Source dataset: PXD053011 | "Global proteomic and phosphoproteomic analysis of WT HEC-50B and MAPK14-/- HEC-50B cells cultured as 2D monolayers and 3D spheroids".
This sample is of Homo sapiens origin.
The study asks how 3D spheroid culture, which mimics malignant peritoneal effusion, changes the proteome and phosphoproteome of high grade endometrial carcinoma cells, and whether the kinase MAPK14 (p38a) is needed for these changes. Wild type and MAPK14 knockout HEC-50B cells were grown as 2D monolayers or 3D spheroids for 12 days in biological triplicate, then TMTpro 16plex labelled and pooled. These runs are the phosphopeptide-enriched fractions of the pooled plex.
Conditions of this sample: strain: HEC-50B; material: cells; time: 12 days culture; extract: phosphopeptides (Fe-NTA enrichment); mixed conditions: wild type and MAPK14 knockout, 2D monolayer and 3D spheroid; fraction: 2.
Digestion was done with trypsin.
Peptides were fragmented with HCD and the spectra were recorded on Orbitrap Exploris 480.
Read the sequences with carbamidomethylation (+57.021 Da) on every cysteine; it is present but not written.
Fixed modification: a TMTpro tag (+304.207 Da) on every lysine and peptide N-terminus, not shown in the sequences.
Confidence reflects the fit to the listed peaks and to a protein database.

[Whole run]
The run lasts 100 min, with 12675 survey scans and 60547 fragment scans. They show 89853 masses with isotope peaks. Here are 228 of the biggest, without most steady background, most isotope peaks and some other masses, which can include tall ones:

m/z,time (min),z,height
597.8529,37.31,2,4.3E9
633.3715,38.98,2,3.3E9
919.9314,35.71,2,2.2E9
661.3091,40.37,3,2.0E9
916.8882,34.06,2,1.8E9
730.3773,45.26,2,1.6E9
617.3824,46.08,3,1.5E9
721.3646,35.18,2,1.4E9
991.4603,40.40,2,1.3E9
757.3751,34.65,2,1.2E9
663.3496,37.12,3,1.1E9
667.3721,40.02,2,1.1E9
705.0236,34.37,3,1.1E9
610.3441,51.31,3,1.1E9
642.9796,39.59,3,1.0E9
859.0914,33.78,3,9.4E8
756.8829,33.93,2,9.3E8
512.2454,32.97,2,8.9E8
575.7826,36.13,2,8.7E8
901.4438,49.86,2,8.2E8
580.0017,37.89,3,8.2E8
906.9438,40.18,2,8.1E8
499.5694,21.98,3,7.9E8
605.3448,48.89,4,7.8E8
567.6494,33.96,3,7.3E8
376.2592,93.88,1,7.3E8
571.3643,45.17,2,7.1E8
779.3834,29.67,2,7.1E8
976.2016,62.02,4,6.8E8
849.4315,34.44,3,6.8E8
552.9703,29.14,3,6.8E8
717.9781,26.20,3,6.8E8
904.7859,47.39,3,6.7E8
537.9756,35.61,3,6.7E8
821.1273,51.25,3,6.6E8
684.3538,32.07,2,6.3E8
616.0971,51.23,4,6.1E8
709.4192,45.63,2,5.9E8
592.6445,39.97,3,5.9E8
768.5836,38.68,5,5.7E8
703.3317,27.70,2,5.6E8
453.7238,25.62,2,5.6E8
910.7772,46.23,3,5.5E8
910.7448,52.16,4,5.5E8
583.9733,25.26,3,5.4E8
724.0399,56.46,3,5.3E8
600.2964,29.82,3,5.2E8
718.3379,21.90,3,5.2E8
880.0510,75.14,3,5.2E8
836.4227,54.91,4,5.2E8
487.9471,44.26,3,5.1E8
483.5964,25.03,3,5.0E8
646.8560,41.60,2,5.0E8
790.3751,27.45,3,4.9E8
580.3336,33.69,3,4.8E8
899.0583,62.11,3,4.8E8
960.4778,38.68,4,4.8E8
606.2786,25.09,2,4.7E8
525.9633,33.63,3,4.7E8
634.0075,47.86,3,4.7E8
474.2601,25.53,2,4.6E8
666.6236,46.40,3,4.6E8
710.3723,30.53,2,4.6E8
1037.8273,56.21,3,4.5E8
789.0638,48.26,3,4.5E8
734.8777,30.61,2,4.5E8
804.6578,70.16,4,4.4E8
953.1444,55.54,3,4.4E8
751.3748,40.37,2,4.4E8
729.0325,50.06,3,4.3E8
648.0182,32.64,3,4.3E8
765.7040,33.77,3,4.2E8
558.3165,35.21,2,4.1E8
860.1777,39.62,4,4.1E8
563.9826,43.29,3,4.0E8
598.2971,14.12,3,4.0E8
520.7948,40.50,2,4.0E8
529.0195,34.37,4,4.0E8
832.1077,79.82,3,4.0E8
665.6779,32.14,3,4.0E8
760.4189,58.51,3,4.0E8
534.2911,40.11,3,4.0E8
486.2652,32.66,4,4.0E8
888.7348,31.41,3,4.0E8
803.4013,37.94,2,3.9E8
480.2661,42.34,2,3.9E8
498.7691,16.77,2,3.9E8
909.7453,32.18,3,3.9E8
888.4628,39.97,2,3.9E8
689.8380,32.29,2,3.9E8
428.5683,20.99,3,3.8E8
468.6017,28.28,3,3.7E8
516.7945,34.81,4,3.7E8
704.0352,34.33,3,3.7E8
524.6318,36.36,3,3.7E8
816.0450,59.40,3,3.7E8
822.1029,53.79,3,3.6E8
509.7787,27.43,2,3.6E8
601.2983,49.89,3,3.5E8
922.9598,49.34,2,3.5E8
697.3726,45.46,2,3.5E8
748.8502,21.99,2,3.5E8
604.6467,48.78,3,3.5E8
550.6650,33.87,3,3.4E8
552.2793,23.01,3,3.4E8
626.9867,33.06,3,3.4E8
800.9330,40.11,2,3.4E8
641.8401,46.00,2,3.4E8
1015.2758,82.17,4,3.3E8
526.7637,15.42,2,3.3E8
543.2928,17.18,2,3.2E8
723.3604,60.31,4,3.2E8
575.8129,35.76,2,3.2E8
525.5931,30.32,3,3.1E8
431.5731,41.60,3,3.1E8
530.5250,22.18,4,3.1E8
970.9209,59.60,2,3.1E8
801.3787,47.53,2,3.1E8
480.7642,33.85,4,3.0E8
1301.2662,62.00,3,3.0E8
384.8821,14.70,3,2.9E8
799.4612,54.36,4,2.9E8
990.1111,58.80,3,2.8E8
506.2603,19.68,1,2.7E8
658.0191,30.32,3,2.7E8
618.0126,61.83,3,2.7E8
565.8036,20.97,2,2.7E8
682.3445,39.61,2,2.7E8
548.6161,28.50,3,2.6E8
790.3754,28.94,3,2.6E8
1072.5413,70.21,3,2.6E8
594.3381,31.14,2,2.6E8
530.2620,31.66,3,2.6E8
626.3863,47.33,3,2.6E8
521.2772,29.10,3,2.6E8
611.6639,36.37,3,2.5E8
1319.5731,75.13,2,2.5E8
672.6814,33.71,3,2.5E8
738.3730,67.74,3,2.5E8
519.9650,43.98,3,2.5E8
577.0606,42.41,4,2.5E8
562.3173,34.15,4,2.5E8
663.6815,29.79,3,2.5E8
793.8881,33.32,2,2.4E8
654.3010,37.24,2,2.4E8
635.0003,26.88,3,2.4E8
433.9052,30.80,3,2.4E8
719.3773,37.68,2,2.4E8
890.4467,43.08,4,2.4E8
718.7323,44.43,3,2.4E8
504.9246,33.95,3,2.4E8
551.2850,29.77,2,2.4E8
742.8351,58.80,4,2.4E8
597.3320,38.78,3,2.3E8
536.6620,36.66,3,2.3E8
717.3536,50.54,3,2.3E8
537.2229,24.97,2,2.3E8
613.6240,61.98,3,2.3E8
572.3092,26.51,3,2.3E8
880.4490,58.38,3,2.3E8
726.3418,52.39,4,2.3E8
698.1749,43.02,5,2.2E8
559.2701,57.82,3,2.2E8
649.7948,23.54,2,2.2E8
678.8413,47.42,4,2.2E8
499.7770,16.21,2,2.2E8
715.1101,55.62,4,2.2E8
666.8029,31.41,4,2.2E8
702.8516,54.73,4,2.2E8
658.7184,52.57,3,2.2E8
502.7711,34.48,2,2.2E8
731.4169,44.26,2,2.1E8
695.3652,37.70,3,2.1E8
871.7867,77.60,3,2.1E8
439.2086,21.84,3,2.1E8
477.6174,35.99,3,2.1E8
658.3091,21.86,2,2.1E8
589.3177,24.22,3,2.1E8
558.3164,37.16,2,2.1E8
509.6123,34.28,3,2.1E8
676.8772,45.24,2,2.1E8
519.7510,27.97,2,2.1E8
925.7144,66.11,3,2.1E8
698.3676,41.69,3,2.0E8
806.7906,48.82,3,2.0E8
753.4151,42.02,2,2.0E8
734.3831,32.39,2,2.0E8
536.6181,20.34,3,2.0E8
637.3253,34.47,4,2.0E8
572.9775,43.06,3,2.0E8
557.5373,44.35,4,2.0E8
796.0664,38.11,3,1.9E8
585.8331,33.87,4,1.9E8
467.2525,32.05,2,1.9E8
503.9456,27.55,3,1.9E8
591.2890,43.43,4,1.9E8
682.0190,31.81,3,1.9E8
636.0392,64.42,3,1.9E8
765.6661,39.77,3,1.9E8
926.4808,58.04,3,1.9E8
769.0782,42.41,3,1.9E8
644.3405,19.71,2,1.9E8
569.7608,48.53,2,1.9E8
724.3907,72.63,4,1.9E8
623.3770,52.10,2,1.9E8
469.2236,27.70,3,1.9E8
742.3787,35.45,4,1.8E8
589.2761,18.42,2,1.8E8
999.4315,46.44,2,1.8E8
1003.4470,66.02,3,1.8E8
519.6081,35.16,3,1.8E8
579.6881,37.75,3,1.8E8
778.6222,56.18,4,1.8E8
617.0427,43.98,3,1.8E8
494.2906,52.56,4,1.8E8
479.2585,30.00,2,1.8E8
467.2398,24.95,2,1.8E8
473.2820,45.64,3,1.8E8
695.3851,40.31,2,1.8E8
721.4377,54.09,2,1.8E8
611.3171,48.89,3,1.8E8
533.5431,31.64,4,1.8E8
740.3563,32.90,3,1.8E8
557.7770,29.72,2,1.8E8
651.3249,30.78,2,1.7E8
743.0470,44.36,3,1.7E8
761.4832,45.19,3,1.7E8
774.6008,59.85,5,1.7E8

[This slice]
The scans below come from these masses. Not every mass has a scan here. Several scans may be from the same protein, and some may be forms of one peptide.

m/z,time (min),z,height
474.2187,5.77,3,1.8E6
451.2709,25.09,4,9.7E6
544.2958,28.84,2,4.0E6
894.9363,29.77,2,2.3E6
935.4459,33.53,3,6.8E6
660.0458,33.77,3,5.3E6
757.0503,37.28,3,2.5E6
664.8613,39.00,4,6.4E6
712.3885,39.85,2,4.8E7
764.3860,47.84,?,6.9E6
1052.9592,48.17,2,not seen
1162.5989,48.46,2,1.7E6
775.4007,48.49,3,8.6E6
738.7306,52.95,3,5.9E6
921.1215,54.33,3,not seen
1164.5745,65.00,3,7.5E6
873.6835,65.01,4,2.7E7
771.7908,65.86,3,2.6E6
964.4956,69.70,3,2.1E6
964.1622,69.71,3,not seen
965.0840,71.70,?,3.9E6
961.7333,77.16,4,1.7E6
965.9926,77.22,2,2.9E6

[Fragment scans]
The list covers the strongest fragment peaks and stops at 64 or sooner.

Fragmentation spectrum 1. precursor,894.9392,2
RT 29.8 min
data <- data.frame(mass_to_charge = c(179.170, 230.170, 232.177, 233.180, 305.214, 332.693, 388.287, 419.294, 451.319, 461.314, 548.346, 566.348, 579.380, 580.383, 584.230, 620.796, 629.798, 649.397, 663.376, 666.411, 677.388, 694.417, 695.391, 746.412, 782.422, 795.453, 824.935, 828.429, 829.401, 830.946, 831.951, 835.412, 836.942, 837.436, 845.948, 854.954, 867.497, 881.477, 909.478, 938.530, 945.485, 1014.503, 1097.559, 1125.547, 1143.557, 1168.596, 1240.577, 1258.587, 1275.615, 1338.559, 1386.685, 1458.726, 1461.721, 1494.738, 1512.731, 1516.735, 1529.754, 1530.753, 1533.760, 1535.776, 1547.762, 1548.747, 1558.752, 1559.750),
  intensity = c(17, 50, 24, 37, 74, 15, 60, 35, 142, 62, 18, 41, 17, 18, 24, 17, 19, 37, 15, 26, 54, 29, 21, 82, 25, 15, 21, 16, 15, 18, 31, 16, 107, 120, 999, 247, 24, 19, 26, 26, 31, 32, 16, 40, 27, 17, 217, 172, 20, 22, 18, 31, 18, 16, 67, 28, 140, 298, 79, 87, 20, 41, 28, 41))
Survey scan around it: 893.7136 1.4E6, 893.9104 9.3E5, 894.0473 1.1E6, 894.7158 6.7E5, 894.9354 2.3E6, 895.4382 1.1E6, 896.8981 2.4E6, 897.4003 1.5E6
Putative peptide: RSES[Phospho]YSEDK
Match probability: 99%
Annotation: 845.948 (precursor-H3PO4++); 1240.577 (b8-H3PO4); 451.319 (y1); 746.412 (b4-H3PO4); 305.214 (whole tag); 461.314 (b1); 677.388 (b3); 566.348 (y2); 1125.547 (b7-H3PO4); 649.397 (a3); 1014.503 (y6-H3PO4); 945.485 (y5); 1143.557 (y7-H3PO4); 909.478 (b5-H3PO4); 782.422 (y4); 1338.559 (b8); 695.391 (y3); 548.346 (b2); 620.796 (b8-H3PO4++)

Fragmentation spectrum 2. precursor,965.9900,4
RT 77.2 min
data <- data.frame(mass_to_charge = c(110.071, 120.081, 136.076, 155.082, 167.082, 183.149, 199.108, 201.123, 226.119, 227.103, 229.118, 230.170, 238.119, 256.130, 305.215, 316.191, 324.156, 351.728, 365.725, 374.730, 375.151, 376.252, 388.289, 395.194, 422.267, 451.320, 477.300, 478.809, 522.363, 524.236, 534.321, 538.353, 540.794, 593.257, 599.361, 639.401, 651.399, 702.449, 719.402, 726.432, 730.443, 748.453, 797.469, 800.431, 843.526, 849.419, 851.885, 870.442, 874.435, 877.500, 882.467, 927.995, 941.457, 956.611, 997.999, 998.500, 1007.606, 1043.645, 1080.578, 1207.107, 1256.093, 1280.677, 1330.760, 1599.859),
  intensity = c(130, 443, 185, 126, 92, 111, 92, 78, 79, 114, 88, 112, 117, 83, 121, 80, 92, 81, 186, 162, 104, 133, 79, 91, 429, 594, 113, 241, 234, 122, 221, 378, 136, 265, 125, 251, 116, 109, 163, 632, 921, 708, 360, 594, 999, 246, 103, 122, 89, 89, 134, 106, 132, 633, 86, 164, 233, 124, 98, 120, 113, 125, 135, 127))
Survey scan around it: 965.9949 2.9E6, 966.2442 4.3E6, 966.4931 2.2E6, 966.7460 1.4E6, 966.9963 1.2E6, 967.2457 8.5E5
Putative peptide: ATGPVLISTADFEGPM[Oxidation]PSAPPEAES[Phospho]PLASTSK selected as M+1
Match probability: 99%
Annotation: 843.526 (b6); 730.443 (b5); 956.611 (b7); 726.432 (y4); 451.320 (y1); 800.431 (y13-H3PO4++); 120.081 (imm F); 538.353 (y2); 797.469 (y5); 639.401 (y3); 849.419 (y13++); 1007.606 (y7); 534.321 (b3); 1330.760 (b11); 376.252 (b1); 1599.859 (y13-H3PO4); 155.082 (int GP); 1043.645 (b8); 524.236 (int PPEAE); 305.215 (whole tag); 238.119 (int TGP-H2O); 227.103 (int PE); 477.300 (b2); 702.449 (a5); 927.995 (y16-H3PO4++); 375.151 (int STAD); 324.156 (int PPE); 199.108 (int PE-CO); 395.194 (int APPE); 256.130 (int TGP); 201.123 (int IS)

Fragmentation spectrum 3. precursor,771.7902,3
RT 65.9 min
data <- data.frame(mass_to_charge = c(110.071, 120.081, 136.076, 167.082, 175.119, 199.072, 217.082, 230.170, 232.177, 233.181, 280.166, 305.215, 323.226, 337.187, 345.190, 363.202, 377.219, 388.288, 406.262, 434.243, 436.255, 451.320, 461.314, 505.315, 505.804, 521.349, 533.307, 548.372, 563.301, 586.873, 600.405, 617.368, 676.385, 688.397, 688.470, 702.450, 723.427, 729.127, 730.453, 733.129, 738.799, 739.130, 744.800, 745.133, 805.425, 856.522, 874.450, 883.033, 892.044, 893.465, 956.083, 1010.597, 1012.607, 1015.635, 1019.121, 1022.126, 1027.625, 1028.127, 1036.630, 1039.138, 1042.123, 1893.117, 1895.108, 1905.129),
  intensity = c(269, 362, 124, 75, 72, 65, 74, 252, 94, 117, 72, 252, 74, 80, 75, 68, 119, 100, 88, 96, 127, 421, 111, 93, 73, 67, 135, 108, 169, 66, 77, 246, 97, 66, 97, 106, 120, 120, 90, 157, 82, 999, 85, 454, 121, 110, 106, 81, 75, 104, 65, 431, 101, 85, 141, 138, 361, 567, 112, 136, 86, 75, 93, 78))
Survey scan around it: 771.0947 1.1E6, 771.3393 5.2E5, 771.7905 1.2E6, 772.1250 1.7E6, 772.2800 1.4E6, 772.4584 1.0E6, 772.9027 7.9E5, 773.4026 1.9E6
Putative peptide: RS[Phospho]SLLSLMTGKK
Match probability: 45%
Other possibilities: RSS[Phospho]LLSLMTGKK (prob. 40%); RSSLLS[Phospho]LMTGKK (prob. 10%)
Same sequence; the site is what is uncertain.
Annotation, assuming the first: 739.130 (precursor-H3PO4+++); 451.320 (y1); 305.215 (whole tag); 617.368 (b3-H3PO4); 461.314 (b1); 730.453 (b4-H3PO4); 883.033 (b11-H3PO4++); 521.349 (y4++); 586.873 (y5++)

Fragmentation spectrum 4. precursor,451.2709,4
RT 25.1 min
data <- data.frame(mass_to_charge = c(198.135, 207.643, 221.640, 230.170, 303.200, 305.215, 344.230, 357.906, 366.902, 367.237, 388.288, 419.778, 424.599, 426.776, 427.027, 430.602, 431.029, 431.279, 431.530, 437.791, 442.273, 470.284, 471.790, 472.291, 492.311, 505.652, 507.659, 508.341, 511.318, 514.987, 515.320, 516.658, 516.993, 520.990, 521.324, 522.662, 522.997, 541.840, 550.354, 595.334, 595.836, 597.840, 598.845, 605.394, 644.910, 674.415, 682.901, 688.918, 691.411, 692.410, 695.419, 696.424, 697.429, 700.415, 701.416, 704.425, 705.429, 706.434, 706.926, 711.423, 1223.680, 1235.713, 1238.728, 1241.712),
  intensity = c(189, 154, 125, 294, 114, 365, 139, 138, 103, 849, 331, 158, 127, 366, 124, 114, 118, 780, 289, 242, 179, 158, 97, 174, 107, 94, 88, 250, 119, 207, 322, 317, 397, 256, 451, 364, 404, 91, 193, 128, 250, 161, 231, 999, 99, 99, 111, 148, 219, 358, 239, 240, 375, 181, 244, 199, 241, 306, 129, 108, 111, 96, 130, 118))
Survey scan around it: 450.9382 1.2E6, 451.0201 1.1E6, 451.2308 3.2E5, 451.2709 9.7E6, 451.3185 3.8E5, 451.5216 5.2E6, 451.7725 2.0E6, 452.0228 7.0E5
Putative peptide: HKRS[Phospho]PGK
Match probability: 98%
Annotation: 605.394 (y3); 426.776 (precursor-H3PO4++++); 305.215 (whole tag); 508.341 (y2); 437.791 (b2++); 550.354 (b4-H3PO4++); 442.273 (b1); 344.230 (b3+++); 221.640 (b1++); 427.027 (precursor-H3PO4++++ isotope); 303.200 (y3++); 674.415 (y4-H3PO4)

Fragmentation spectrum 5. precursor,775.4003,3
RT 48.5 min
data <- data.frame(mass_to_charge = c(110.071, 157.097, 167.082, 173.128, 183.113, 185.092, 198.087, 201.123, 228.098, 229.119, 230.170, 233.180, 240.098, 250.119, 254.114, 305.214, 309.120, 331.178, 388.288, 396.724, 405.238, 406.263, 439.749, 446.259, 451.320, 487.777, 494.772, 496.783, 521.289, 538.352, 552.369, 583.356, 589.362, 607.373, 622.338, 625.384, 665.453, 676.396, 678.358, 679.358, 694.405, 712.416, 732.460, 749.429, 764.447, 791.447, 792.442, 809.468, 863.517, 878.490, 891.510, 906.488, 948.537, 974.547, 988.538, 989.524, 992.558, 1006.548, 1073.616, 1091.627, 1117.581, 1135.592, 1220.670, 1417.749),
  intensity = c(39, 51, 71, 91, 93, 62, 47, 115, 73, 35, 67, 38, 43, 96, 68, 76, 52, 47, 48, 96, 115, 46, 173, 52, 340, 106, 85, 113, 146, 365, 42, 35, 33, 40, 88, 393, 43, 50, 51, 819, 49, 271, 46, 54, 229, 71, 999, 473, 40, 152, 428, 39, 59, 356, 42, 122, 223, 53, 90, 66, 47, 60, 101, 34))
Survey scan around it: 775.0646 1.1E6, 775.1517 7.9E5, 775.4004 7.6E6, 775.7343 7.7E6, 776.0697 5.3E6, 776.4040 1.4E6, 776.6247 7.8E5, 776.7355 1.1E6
Putative peptide: TDTGIVTVEQS[Phospho]PSSSK
Match probability: 99%
Annotation: 792.442 (b5); 679.358 (b4); 809.468 (y5); 891.510 (b6); 625.384 (y3); 538.352 (y2); 974.547 (b7-H2O); 451.320 (y1); 712.416 (y4); 764.447 (a5); 992.558 (b7); 439.749 (y6-H3PO4++); 878.490 (y6-H3PO4); 521.289 (b2); 201.123 (int VT); 405.238 (y5++); 1220.670 (b9); 396.724 (y5-NH3++); 183.113 (int VT-H2O); 173.128 (int VT-CO); 1073.616 (b8-H2O); 622.338 (b3); 305.214 (whole tag); 167.082 (int PS-H2O); 1091.627 (b8); 185.092 (int PS); 1135.592 (y8-H3PO4); 1006.548 (y7-H3PO4); 157.097 (int PS-CO); 694.405 (y4-H2O); 406.263 (b1); 607.373 (y3-H2O); 863.517 (a6); 229.119 (int VE); 1417.749 (b11-H3PO4)

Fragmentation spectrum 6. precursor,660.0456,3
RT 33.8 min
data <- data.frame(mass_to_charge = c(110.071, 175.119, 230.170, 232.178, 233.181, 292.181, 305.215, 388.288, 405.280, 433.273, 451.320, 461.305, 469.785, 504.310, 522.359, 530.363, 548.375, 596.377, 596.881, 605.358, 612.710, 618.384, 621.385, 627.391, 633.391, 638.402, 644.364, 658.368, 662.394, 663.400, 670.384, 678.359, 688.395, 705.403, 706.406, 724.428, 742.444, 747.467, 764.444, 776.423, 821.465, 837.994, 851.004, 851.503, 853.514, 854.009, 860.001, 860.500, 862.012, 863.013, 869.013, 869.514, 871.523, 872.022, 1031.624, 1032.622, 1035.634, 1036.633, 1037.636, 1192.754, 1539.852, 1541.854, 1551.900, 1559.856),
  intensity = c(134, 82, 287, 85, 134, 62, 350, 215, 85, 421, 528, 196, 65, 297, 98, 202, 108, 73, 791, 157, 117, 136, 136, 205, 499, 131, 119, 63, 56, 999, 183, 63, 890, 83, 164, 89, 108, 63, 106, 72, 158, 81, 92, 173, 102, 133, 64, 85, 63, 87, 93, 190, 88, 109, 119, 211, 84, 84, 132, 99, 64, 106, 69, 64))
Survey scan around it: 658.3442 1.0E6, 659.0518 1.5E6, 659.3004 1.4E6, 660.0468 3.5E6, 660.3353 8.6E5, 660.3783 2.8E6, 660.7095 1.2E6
Putative peptide: QATT[Phospho]PKPDK
Match probability: 99%
Annotation: 663.400 (y3); 688.395 (b4-H3PO4); 596.881 (y5++); 451.320 (y1); 433.273 (b1); 305.215 (whole tag); 504.310 (b2); 627.391 (precursor-H3PO4+++); 530.363 (int PK); 605.358 (b3); 638.402 (y6-H3PO4++); 742.444 (int PKPD); 1192.754 (y5); 405.280 (a1); 658.368 (b6++)

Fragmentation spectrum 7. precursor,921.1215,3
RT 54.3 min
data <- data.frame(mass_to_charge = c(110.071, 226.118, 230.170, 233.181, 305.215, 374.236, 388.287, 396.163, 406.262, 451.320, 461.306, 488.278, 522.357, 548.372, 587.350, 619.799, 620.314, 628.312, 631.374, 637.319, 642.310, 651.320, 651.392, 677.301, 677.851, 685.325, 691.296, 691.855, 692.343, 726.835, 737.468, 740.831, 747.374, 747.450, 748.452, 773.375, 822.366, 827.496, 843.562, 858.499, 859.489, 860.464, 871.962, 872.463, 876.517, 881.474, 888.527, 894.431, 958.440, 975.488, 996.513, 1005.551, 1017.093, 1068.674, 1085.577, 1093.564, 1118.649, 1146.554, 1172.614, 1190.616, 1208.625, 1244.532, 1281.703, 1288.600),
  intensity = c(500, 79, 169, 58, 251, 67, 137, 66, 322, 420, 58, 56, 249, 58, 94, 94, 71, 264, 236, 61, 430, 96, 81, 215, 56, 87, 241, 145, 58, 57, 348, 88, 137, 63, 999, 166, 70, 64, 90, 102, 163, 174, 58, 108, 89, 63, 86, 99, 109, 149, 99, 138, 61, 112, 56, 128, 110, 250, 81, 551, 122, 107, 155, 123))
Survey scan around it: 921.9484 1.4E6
Putative peptide: S[Phospho]NVCIN[Deamidated]GNHVYLEQPEAK
Match probability: 90%
Annotation: 748.452 (y4); 110.071 (imm H); 642.310 (b9-H3PO4++); 451.320 (y1); 305.215 (whole tag); 1146.554 (b8-H3PO4); 522.357 (y2); 691.296 (b9++); 860.464 (b5-H3PO4); 773.375 (b11-H3PO4++); 859.489 (y5-NH3); 1281.703 (y8); 975.488 (b6-H3PO4); 1005.551 (y6); 747.374 (b4-H3PO4); 1118.649 (y7); 958.440 (b5); 1244.532 (b8); 858.499 (y5-H2O); 894.431 (b13-H3PO4++); 587.350 (b3-H3PO4); 876.517 (y5); 740.831 (b10++); 685.325 (b3); 226.118 (int QP); 822.366 (b11++); 488.278 (b2-H3PO4)

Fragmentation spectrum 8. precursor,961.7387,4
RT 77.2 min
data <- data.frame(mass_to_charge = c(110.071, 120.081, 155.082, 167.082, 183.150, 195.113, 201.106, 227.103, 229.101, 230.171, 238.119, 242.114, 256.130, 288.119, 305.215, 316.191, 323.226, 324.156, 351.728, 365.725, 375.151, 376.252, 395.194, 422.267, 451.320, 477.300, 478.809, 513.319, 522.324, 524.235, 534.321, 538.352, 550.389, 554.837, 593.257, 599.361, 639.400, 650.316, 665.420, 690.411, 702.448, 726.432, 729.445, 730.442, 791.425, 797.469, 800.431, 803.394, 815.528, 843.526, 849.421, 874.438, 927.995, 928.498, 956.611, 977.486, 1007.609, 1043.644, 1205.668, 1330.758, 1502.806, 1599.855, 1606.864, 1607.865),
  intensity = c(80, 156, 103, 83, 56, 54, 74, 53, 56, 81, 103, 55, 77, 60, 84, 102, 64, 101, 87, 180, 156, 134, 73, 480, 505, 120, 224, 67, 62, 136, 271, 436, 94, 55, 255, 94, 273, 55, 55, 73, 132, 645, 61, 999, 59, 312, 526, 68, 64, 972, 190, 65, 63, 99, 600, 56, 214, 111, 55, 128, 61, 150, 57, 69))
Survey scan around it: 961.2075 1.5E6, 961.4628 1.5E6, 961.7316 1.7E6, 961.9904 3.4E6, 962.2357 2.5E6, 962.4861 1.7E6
Putative peptide: ATGPVLISTADFEGPMPSAPPEAES[Phospho]PLASTSK
Match probability: 99%
Annotation: 730.442 (b5); 843.526 (b6); 726.432 (y4); 956.611 (b7); 800.431 (y13-H3PO4++); 451.320 (y1); 538.352 (y2); 797.469 (y5); 639.400 (y3); 534.321 (b3); 1007.609 (y7); 849.421 (y13++); 375.151 (int STAD); 120.081 (imm F); 1599.855 (y13-H3PO4); 524.235 (int PPEAE); 376.252 (b1); 702.448 (a5); 1330.758 (b11); 477.300 (b2); 1043.644 (b8); 155.082 (int GP); 238.119 (int TGP-H2O); 324.156 (int PPE); 928.498 (y16-H3PO4++ isotope); 305.215 (whole tag); 256.130 (int TGP); 201.106 (int PM-CO); 395.194 (int APPE); 1607.865 (b13 isotope); 815.528 (a6); 927.995 (y16-H3PO4++); 1502.806 (y12-H3PO4); 288.119 (int TAD); 1606.864 (b13); 229.101 (int PM); 1205.668 (y9-H3PO4); 195.113 (int PP); 227.103 (int PE)

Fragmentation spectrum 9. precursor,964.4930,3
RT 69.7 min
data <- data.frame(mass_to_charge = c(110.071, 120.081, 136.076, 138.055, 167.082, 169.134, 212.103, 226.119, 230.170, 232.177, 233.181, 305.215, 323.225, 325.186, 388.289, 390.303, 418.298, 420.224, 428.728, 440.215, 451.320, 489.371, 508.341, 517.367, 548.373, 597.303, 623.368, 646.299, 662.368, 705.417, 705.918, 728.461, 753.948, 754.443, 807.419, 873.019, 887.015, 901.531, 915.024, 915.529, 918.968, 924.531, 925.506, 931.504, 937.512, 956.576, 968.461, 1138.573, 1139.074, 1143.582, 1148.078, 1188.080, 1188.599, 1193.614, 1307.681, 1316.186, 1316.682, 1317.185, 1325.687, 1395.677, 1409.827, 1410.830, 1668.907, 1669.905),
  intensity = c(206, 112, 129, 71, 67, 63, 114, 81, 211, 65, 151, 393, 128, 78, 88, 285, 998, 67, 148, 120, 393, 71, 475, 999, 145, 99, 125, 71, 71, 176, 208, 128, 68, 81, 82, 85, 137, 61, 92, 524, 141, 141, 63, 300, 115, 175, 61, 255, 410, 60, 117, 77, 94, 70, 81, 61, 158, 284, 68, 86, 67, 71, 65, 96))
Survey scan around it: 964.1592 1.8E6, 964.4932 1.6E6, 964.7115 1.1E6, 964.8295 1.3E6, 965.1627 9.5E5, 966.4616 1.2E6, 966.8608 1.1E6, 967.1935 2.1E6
Putative peptide: IVPNIDAGSIISDTERS[Phospho]DDGK selected as M+1
Match probability: 85%
Other possibilities: IVPNIDAGSIISDT[Phospho]ERSDDGK selected as M+1 (prob. 10%)
Same sequence; the site is what is uncertain.
Annotation, assuming the first: 517.367 (b2); 418.298 (b1); 508.341 (y2); 1139.074 (y19-H3PO4++ isotope); 451.320 (y1); 305.215 (whole tag); 931.504 (precursor-H3PO4+++); 390.303 (a1); 1138.573 (y19-H3PO4++); 956.576 (b6); 918.968 (y15-H3PO4++); 728.461 (b4); 623.368 (y3); 440.215 (int PNID); 212.103 (int PN); 597.303 (y8-H3PO4++); 1395.677 (y10-H3PO4); 807.419 (y5-H3PO4); 325.186 (int PNI); 489.371 (a2); 646.299 (y8++); 1193.614 (y8-H3PO4)

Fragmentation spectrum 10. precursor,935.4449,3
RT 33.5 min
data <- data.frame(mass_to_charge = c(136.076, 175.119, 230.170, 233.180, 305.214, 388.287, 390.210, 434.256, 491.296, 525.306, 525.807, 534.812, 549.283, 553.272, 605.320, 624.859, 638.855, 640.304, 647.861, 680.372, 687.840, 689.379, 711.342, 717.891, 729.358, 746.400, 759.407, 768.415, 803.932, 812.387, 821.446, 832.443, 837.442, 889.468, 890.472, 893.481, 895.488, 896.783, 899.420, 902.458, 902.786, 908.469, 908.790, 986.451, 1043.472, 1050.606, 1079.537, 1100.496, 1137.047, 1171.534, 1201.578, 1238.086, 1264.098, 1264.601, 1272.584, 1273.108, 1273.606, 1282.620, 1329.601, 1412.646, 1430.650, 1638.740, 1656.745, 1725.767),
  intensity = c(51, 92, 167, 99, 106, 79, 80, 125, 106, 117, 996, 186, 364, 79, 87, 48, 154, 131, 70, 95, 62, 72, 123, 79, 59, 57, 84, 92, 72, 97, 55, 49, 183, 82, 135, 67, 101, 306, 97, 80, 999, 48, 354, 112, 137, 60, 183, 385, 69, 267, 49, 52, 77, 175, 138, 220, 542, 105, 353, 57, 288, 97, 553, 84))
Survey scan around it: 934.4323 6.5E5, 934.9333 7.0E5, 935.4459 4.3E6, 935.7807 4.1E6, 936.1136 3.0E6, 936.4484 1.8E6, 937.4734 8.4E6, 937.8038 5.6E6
Putative peptide: EDKS[Phospho]PETGTAGGSSTASYSAGR
Match probability: 99%
Annotation: 902.786 (precursor-H3PO4+++); 525.807 (b4-H3PO4++); 1656.745 (y18); 1100.496 (y12); 549.283 (b2); 1329.601 (y15); 1430.650 (y16); 1171.534 (y13); 1079.537 (y20-H3PO4++); 638.855 (b6-H3PO4++); 1272.584 (y14); 1043.472 (y11); 640.304 (y6); 434.256 (b1); 711.342 (y7); 986.451 (y10); 305.214 (whole tag); 491.296 (b3++); 899.420 (y9); 812.387 (y8); 1638.740 (y18-H2O); 768.415 (b9-H3PO4++); 175.119 (y1); 1725.767 (y19-H3PO4); 390.210 (y4); 553.272 (y5); 717.891 (b8-H3PO4++); 803.932 (b10-H3PO4++); 689.379 (b7-H3PO4++); 1137.047 (y21-H3PO4++); 687.840 (b6++); 1050.606 (b4-H3PO4); 729.358 (b7-H2O++); 1412.646 (y16-H2O); 136.076 (imm Y); 832.443 (b11-H3PO4++)

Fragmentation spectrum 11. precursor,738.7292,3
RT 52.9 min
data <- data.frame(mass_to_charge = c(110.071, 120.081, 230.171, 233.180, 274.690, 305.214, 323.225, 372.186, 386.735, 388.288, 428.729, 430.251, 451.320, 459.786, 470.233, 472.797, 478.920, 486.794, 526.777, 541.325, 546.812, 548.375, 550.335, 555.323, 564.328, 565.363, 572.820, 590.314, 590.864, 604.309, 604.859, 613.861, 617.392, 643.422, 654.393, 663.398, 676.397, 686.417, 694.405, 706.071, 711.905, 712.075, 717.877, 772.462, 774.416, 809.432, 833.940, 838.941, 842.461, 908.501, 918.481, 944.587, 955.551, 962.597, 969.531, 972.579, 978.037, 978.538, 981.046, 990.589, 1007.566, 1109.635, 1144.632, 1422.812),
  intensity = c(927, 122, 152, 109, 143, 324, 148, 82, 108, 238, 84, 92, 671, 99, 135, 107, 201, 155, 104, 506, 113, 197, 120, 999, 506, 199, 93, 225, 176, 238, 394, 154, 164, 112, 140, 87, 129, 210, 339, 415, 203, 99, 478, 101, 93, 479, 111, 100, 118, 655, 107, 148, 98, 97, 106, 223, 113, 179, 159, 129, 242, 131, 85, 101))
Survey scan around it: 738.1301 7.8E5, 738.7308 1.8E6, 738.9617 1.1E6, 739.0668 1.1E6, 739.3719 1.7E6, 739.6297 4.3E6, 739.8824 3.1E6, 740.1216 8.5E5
Putative peptide: RLS[Phospho]ESLHVVDENK
Match probability: 95%
Other possibilities: RLSES[Phospho]LHVVDENK (prob. 5%)
Same sequence; the site is what is uncertain.
Annotation, assuming the first: 555.323 (b7-H3PO4++); 110.071 (imm H); 451.320 (y1); 908.501 (y5); 809.432 (y4); 706.071 (precursor-H3PO4+++); 604.859 (b8-H3PO4++); 694.405 (y3); 305.214 (whole tag); 1007.566 (y6); 604.309 (b7++); 972.579 (b6-H3PO4); 711.905 (b10-H3PO4++); 565.363 (y2); 486.794 (b6-H3PO4++); 654.393 (b9-H3PO4++); 470.233 (b5-H2O++); 1109.635 (b7-H3PO4); 676.397 (y3-H2O); 643.422 (b3-H3PO4); 386.735 (b4-H3PO4++); 526.777 (b6-H2O++); 772.462 (b4-H3PO4); 1422.812 (b10-H3PO4); 572.820 (y7++); 430.251 (b5-H3PO4++); 1144.632 (y7)

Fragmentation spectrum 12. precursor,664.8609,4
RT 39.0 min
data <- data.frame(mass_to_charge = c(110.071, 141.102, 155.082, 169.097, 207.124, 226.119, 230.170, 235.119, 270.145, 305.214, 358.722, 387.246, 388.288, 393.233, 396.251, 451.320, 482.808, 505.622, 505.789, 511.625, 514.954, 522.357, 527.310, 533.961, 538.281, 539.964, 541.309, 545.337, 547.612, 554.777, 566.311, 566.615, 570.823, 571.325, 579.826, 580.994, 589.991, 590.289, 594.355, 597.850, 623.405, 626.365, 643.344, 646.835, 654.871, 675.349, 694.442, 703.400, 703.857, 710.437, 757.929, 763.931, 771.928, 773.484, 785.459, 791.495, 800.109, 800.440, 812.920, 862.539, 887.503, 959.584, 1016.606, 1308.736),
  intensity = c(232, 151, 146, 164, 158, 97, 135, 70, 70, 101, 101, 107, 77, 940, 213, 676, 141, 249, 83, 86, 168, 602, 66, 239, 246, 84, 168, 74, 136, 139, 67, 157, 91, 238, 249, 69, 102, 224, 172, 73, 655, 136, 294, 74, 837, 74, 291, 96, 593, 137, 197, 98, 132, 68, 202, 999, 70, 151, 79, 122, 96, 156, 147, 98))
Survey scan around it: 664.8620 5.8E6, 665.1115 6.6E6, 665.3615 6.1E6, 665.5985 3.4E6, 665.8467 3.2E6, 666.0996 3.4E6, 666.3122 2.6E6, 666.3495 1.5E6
Putative peptide: TRPGS[Phospho]PQALGGPHGPAPATAK
Match probability: 99%
Annotation: 791.495 (y5); 393.233 (b5-H3PO4++); 654.871 (b11-H3PO4++); 451.320 (y1); 623.405 (y3); 522.357 (y2); 703.857 (b11++); 694.442 (y4); 110.071 (imm H); 396.251 (y5++); 785.459 (b5-H3PO4); 541.309 (b8-H3PO4++); 169.097 (int PA); 207.124 (int PH-CO); 566.615 (b14+++); 959.584 (y7); 800.440 (b14-H3PO4++); 141.102 (int PA-CO); 1016.606 (y8); 155.082 (int PG); 554.777 (b7++); 626.365 (b10-H3PO4++); 547.612 (b13+++); 771.928 (b13-H3PO4++); 862.539 (y6); 387.246 (y5-H2O++); 358.722 (b4++); 305.214 (whole tag); 1308.736 (b11-H3PO4); 226.119 (int PQ); 703.400 (b12-H3PO4++); 887.503 (y16++); 505.789 (b7-H3PO4++); 646.835 (b9++); 675.349 (b10++); 545.337 (b2-NH3); 597.850 (b9-H3PO4++); 270.145 (int PAT); 235.119 (int PH); 773.484 (y5-H2O)

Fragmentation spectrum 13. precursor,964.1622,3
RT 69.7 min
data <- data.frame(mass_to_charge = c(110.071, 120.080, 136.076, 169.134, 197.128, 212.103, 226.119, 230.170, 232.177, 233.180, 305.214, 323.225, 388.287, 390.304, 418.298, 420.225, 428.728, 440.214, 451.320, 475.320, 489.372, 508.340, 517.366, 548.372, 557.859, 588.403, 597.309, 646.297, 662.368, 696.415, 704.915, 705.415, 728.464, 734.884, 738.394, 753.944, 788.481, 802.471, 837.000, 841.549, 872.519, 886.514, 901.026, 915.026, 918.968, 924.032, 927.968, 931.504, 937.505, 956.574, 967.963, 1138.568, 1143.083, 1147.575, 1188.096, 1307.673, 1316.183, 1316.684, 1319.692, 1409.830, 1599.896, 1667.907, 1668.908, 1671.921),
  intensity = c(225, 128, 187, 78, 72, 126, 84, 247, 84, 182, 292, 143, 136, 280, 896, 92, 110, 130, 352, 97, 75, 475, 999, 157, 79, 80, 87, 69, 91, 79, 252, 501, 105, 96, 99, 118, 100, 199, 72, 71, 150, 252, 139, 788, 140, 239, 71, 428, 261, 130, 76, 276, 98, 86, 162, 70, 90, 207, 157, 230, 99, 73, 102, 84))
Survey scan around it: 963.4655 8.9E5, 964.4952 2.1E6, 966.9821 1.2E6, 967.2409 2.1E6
Putative peptide: IVPNIDAGSIISDTERS[Phospho]DDGK
Match probability: 70%
Other possibilities: IVPNIDAGSIISDT[Phospho]ERSDDGK (prob. 20%)
Same sequence; the site is what is uncertain.
Annotation, assuming the first: 517.366 (b2); 418.298 (b1); 508.340 (y2); 931.504 (precursor-H3PO4+++); 451.320 (y1); 305.214 (whole tag); 390.304 (a1); 1138.568 (y19-H3PO4++); 1188.096 (y20-H3PO4++); 918.968 (y15-H3PO4++); 440.214 (int PNID); 956.574 (b6); 212.103 (int PN); 728.464 (b4); 738.394 (y4); 1599.896 (b13); 1143.083 (b19-H3PO4++); 597.309 (y8-H3PO4++); 169.134 (int VP-CO); 967.963 (y15++); 489.372 (a2); 197.128 (int VP); 841.549 (b5); 646.297 (y8++)

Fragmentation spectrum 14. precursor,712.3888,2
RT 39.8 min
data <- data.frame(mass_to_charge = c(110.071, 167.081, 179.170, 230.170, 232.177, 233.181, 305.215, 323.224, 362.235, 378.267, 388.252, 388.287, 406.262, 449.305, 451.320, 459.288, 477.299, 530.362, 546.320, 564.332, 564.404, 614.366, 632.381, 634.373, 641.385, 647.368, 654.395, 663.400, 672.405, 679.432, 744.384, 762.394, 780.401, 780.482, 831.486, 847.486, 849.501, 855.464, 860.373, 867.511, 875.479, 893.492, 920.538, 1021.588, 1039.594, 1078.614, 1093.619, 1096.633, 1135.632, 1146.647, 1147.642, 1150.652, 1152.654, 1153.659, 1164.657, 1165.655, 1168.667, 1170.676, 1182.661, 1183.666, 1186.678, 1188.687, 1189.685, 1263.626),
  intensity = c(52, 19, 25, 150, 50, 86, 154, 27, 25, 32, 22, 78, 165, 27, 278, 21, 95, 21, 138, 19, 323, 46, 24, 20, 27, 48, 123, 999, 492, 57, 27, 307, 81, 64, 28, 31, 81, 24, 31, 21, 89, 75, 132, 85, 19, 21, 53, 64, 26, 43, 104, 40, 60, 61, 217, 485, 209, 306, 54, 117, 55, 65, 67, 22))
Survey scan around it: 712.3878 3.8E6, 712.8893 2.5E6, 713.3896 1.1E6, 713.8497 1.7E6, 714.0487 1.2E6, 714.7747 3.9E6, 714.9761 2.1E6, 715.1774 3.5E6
Putative peptide: TAS[Phospho]TDLK
Match probability: 90%
Other possibilities: TAST[Phospho]DLK (prob. 10%)
Same sequence; the site is what is uncertain.
Annotation, assuming the first: 663.400 (precursor-H3PO4++); 564.404 (y2); 762.394 (b5-H3PO4); 451.320 (y1); 406.262 (b1); 305.215 (whole tag); 546.320 (b3-H3PO4); 920.538 (y6-H3PO4); 477.299 (b2); 875.479 (b6-H3PO4); 849.501 (y5-H3PO4); 780.482 (y4); 679.432 (y3); 647.368 (b4-H3PO4); 378.267 (a1); 860.373 (b5); 449.305 (a2); 459.288 (b2-H2O)

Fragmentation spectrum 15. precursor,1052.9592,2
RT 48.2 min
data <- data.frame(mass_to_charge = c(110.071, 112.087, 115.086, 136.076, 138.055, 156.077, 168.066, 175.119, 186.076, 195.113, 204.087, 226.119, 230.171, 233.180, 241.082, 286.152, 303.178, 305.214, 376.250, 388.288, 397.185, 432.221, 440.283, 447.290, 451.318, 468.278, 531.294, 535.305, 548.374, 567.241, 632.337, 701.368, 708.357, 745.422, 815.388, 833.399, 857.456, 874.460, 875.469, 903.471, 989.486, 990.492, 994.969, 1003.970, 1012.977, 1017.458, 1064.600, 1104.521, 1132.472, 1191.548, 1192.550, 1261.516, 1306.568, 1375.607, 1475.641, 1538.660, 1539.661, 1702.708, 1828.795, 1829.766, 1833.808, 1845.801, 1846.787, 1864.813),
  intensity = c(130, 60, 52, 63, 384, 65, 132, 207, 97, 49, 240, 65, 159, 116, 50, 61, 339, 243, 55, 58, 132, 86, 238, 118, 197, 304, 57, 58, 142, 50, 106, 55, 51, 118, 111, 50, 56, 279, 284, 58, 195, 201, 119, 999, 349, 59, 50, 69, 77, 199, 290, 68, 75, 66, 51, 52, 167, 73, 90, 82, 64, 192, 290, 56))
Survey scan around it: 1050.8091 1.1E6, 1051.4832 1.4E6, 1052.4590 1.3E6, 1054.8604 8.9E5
Putative peptide: YYS[Phospho]DSDDELTVEQR selected as M+1
Match probability: 95%
Other possibilities: YYSDS[Phospho]DDELTVEQR selected as M+1 (prob. 5%)
Same sequence; the site is what is uncertain.
Annotation, assuming the first: 303.178 (y2); 468.278 (b1); 1192.550 (y10 isotope); 875.469 (y7 isotope); 874.460 (y7); 305.214 (whole tag); 440.283 (a1); 175.119 (y1); 990.492 (y8 isotope); 1191.548 (y10); 989.486 (y8); 1539.661 (y13-H3PO4 isotope); 745.422 (y6); 815.388 (b4-H3PO4); 632.337 (y5); 432.221 (y3); 1132.472 (b7-H3PO4); 1306.568 (y11); 1104.521 (y9); 1261.516 (b8-H3PO4); 1375.607 (y12-H3PO4); 136.076 (imm Y); 286.152 (y2-NH3); 112.087 (imm R-NH3); 1017.458 (b6-H3PO4); 531.294 (y4); 1538.660 (y13-H3PO4); 1475.641 (b10-H3PO4)

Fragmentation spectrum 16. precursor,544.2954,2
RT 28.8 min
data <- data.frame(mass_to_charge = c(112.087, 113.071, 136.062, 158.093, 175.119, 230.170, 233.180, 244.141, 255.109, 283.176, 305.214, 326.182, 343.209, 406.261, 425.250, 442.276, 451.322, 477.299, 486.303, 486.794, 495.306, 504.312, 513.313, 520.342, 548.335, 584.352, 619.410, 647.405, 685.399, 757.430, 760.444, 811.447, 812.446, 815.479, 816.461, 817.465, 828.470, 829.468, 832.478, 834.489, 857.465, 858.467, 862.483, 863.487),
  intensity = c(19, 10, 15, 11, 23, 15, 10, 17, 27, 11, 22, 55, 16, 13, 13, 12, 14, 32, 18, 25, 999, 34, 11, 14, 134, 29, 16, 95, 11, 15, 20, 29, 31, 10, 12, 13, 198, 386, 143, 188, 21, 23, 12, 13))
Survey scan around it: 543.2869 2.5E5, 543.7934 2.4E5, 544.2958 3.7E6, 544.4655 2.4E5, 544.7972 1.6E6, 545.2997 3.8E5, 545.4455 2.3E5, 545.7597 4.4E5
Putative peptide: TAAVVS[Phospho]R
Match probability: 99%
Annotation: 495.306 (precursor-H3PO4++); 548.335 (b3); 647.405 (b4); 477.299 (b2); 584.352 (y6-H3PO4); 175.119 (y1); 305.214 (whole tag); 112.087 (imm R-NH3); 244.141 (y2-H3PO4); 343.209 (y3-H3PO4); 619.410 (a4); 520.342 (a3); 406.261 (b1); 442.276 (y4-H3PO4); 513.313 (y5-H3PO4); 158.093 (y1-NH3)

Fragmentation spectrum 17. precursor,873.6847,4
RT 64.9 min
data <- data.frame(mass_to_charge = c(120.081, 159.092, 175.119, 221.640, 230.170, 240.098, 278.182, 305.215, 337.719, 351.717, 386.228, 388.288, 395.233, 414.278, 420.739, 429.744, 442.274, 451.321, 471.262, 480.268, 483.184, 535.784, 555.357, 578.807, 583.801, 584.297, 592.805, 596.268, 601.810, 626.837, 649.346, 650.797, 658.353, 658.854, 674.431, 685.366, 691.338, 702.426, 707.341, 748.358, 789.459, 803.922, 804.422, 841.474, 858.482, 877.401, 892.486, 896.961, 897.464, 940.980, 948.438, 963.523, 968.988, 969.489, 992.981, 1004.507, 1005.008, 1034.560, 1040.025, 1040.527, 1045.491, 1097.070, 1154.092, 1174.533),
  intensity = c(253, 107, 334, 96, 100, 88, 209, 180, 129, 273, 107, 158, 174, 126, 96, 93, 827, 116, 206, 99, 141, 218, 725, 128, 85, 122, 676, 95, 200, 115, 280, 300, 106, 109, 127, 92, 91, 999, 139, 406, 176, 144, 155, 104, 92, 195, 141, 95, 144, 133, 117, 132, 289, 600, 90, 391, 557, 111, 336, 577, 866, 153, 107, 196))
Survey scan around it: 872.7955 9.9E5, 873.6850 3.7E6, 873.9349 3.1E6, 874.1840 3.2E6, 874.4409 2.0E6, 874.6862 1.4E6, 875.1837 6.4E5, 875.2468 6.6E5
Putative peptide: HLFSS[Phospho]TENLAAGSWKEPAEGGGLSSDR
Match probability: 85%
Other possibilities: HLFSST[Phospho]ENLAAGSWKEPAEGGGLSSDR (prob. 10%)
Same sequence; the site is what is uncertain.
Annotation, assuming the first: 702.426 (b3); 1045.491 (y11); 442.274 (b1); 555.357 (b2); 969.489 (y16++ isotope); 1040.527 (y18++ isotope); 1005.008 (y17++ isotope); 748.358 (y8); 1004.507 (y17++); 1040.025 (y18++); 175.119 (y1); 650.797 (b8++); 968.988 (y16++); 351.717 (b3++); 120.081 (imm F); 278.182 (b2++); 601.810 (b8-H3PO4++); 1174.533 (y12); 877.401 (y9); 305.215 (whole tag); 789.459 (b4); 395.233 (b4++); 804.422 (y13++ isotope); 897.464 (y14++ isotope); 803.922 (y13++); 707.341 (b9++); 674.431 (a3); 414.278 (a1); 948.438 (y10); 658.854 (b9-H3PO4++ isotope); 386.228 (b4-H2O++); 159.092 (imm W); 658.353 (b9-H3PO4++); 480.268 (b6-H3PO4++); 221.640 (b1++); 896.961 (y14++); 429.744 (b5-H3PO4++); 858.482 (b5-H3PO4); 691.338 (y7)

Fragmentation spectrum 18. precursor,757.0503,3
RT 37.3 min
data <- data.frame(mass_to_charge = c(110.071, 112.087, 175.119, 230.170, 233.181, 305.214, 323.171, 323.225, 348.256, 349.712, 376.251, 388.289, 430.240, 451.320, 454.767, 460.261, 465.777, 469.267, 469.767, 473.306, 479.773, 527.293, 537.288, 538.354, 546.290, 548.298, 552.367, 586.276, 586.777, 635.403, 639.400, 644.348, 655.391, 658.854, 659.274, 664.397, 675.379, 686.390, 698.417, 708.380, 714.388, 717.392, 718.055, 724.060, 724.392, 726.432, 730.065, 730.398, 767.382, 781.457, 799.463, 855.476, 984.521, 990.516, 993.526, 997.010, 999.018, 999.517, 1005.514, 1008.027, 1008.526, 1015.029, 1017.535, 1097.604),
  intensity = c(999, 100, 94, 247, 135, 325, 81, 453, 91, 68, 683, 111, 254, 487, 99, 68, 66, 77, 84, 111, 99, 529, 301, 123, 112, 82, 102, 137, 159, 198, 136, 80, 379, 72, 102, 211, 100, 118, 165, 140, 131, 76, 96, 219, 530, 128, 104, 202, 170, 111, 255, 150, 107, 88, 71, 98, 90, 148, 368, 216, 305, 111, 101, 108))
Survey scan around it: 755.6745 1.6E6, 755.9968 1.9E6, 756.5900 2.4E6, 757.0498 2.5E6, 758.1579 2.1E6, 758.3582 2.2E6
Putative peptide: GQGRSS[Phospho]VDLEESSTK selected as M+1
Match probability: 60%
Other possibilities: GQGRS[Phospho]SVDLEESSTK selected as M+1 (prob. 40%)
Same sequence; the site is what is uncertain.
Annotation, assuming the first: 724.392 (precursor-H3PO4+++ isotope); 451.320 (y1); 305.214 (whole tag); 537.288 (b8-H3PO4++); 430.240 (b6-H3PO4++); 724.060 (precursor-H3PO4+++); 586.777 (b8++ isotope); 855.476 (y5); 586.276 (b8++); 639.400 (y3); 726.432 (y4); 686.390 (b4-NH3); 1097.604 (y7); 984.521 (y6); 552.367 (y2); 112.087 (imm R-NH3); 479.773 (b7-H3PO4++)

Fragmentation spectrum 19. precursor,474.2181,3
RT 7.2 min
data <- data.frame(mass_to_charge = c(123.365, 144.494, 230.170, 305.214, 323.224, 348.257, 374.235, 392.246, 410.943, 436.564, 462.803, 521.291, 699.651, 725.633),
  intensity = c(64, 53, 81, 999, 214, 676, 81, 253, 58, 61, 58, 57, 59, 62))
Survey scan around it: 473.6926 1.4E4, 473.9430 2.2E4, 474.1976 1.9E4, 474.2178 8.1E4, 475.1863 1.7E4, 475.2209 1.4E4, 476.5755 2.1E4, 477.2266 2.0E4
Putative peptide: unassigned

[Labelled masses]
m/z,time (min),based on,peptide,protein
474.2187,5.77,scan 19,unknown,-
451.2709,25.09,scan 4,HKRS[Phospho]PGK,BOD1L1
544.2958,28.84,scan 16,TAAVVS[Phospho]R,RAB11FIP1
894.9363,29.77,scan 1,RSES[Phospho]YSEDK,BOD1L1
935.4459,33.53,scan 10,EDKS[Phospho]PETGTAGGSSTASYSAGR,BOD1L1
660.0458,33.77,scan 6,QATT[Phospho]PKPDK,BOD1L1
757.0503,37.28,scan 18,GQGRSS[Phospho]VDLEESSTK selected as M+1 (site uncertain),BOD1L1
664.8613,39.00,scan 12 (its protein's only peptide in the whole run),TRPGS[Phospho]PQALGGPHGPAPATAK,CASKIN1 (rests on one peptide)
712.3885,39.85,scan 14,TAS[Phospho]TDLK (site uncertain),RAB11FIP1
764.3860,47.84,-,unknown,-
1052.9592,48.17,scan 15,YYS[Phospho]DSDDELTVEQR selected as M+1 (site uncertain),BOD1L1
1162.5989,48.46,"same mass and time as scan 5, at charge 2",TDTGIVTVEQS[Phospho]PSSSK,BOD1L1
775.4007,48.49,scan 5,TDTGIVTVEQS[Phospho]PSSSK,BOD1L1
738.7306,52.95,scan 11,RLS[Phospho]ESLHVVDENK (site uncertain),BOD1L1
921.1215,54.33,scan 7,S[Phospho]NVCIN[Deamidated]GNHVYLEQPEAK,RAB11FIP1
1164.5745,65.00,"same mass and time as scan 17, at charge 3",HLFSS[Phospho]TENLAAGSWKEPAEGGGLSSDR (site uncertain),RAB11FIP1
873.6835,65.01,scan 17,HLFSS[Phospho]TENLAAGSWKEPAEGGGLSSDR (site uncertain),RAB11FIP1
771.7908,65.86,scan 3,RS[Phospho]SLLSLMTGKK (site uncertain),RAB11FIP1
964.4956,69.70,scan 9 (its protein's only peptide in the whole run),IVPNIDAGSIISDTERS[Phospho]DDGK selected as M+1 (site uncertain),NBEA (rests on one peptide)
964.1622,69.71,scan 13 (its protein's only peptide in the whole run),IVPNIDAGSIISDTERS[Phospho]DDGK (site uncertain),NBEA (rests on one peptide)
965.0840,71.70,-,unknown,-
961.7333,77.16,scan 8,ATGPVLISTADFEGPMPSAPPEAES[Phospho]PLASTSK,BOD1L1
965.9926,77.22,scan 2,ATGPVLISTADFEGPM[Oxidation]PSAPPEAES[Phospho]PLASTSK selected as M+1,BOD1L1

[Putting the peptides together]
- Scans 1, 2, 4, 5, 6, 8, 10, 11, 15 and 18: 9 peptides of Biorientation of chromosomes in cell division protein 1-like 1 (BOD1L1, Q8NFC6). These scans cover residues 480-493, 533-547, 633-645, 867-875, 935-943, 1459-1465, 2179-2210, 2472-2493 and 2895-2910 of its 3051 residues.
- Scans 3, 7, 14, 16 and 17: 5 peptides of Rab11 family-interacting protein 1 (RAB11FIP1, Q6WKZ4). These scans cover residues 278-284, 315-332, 353-379, 433-444 and 491-497 of its 1283 residues.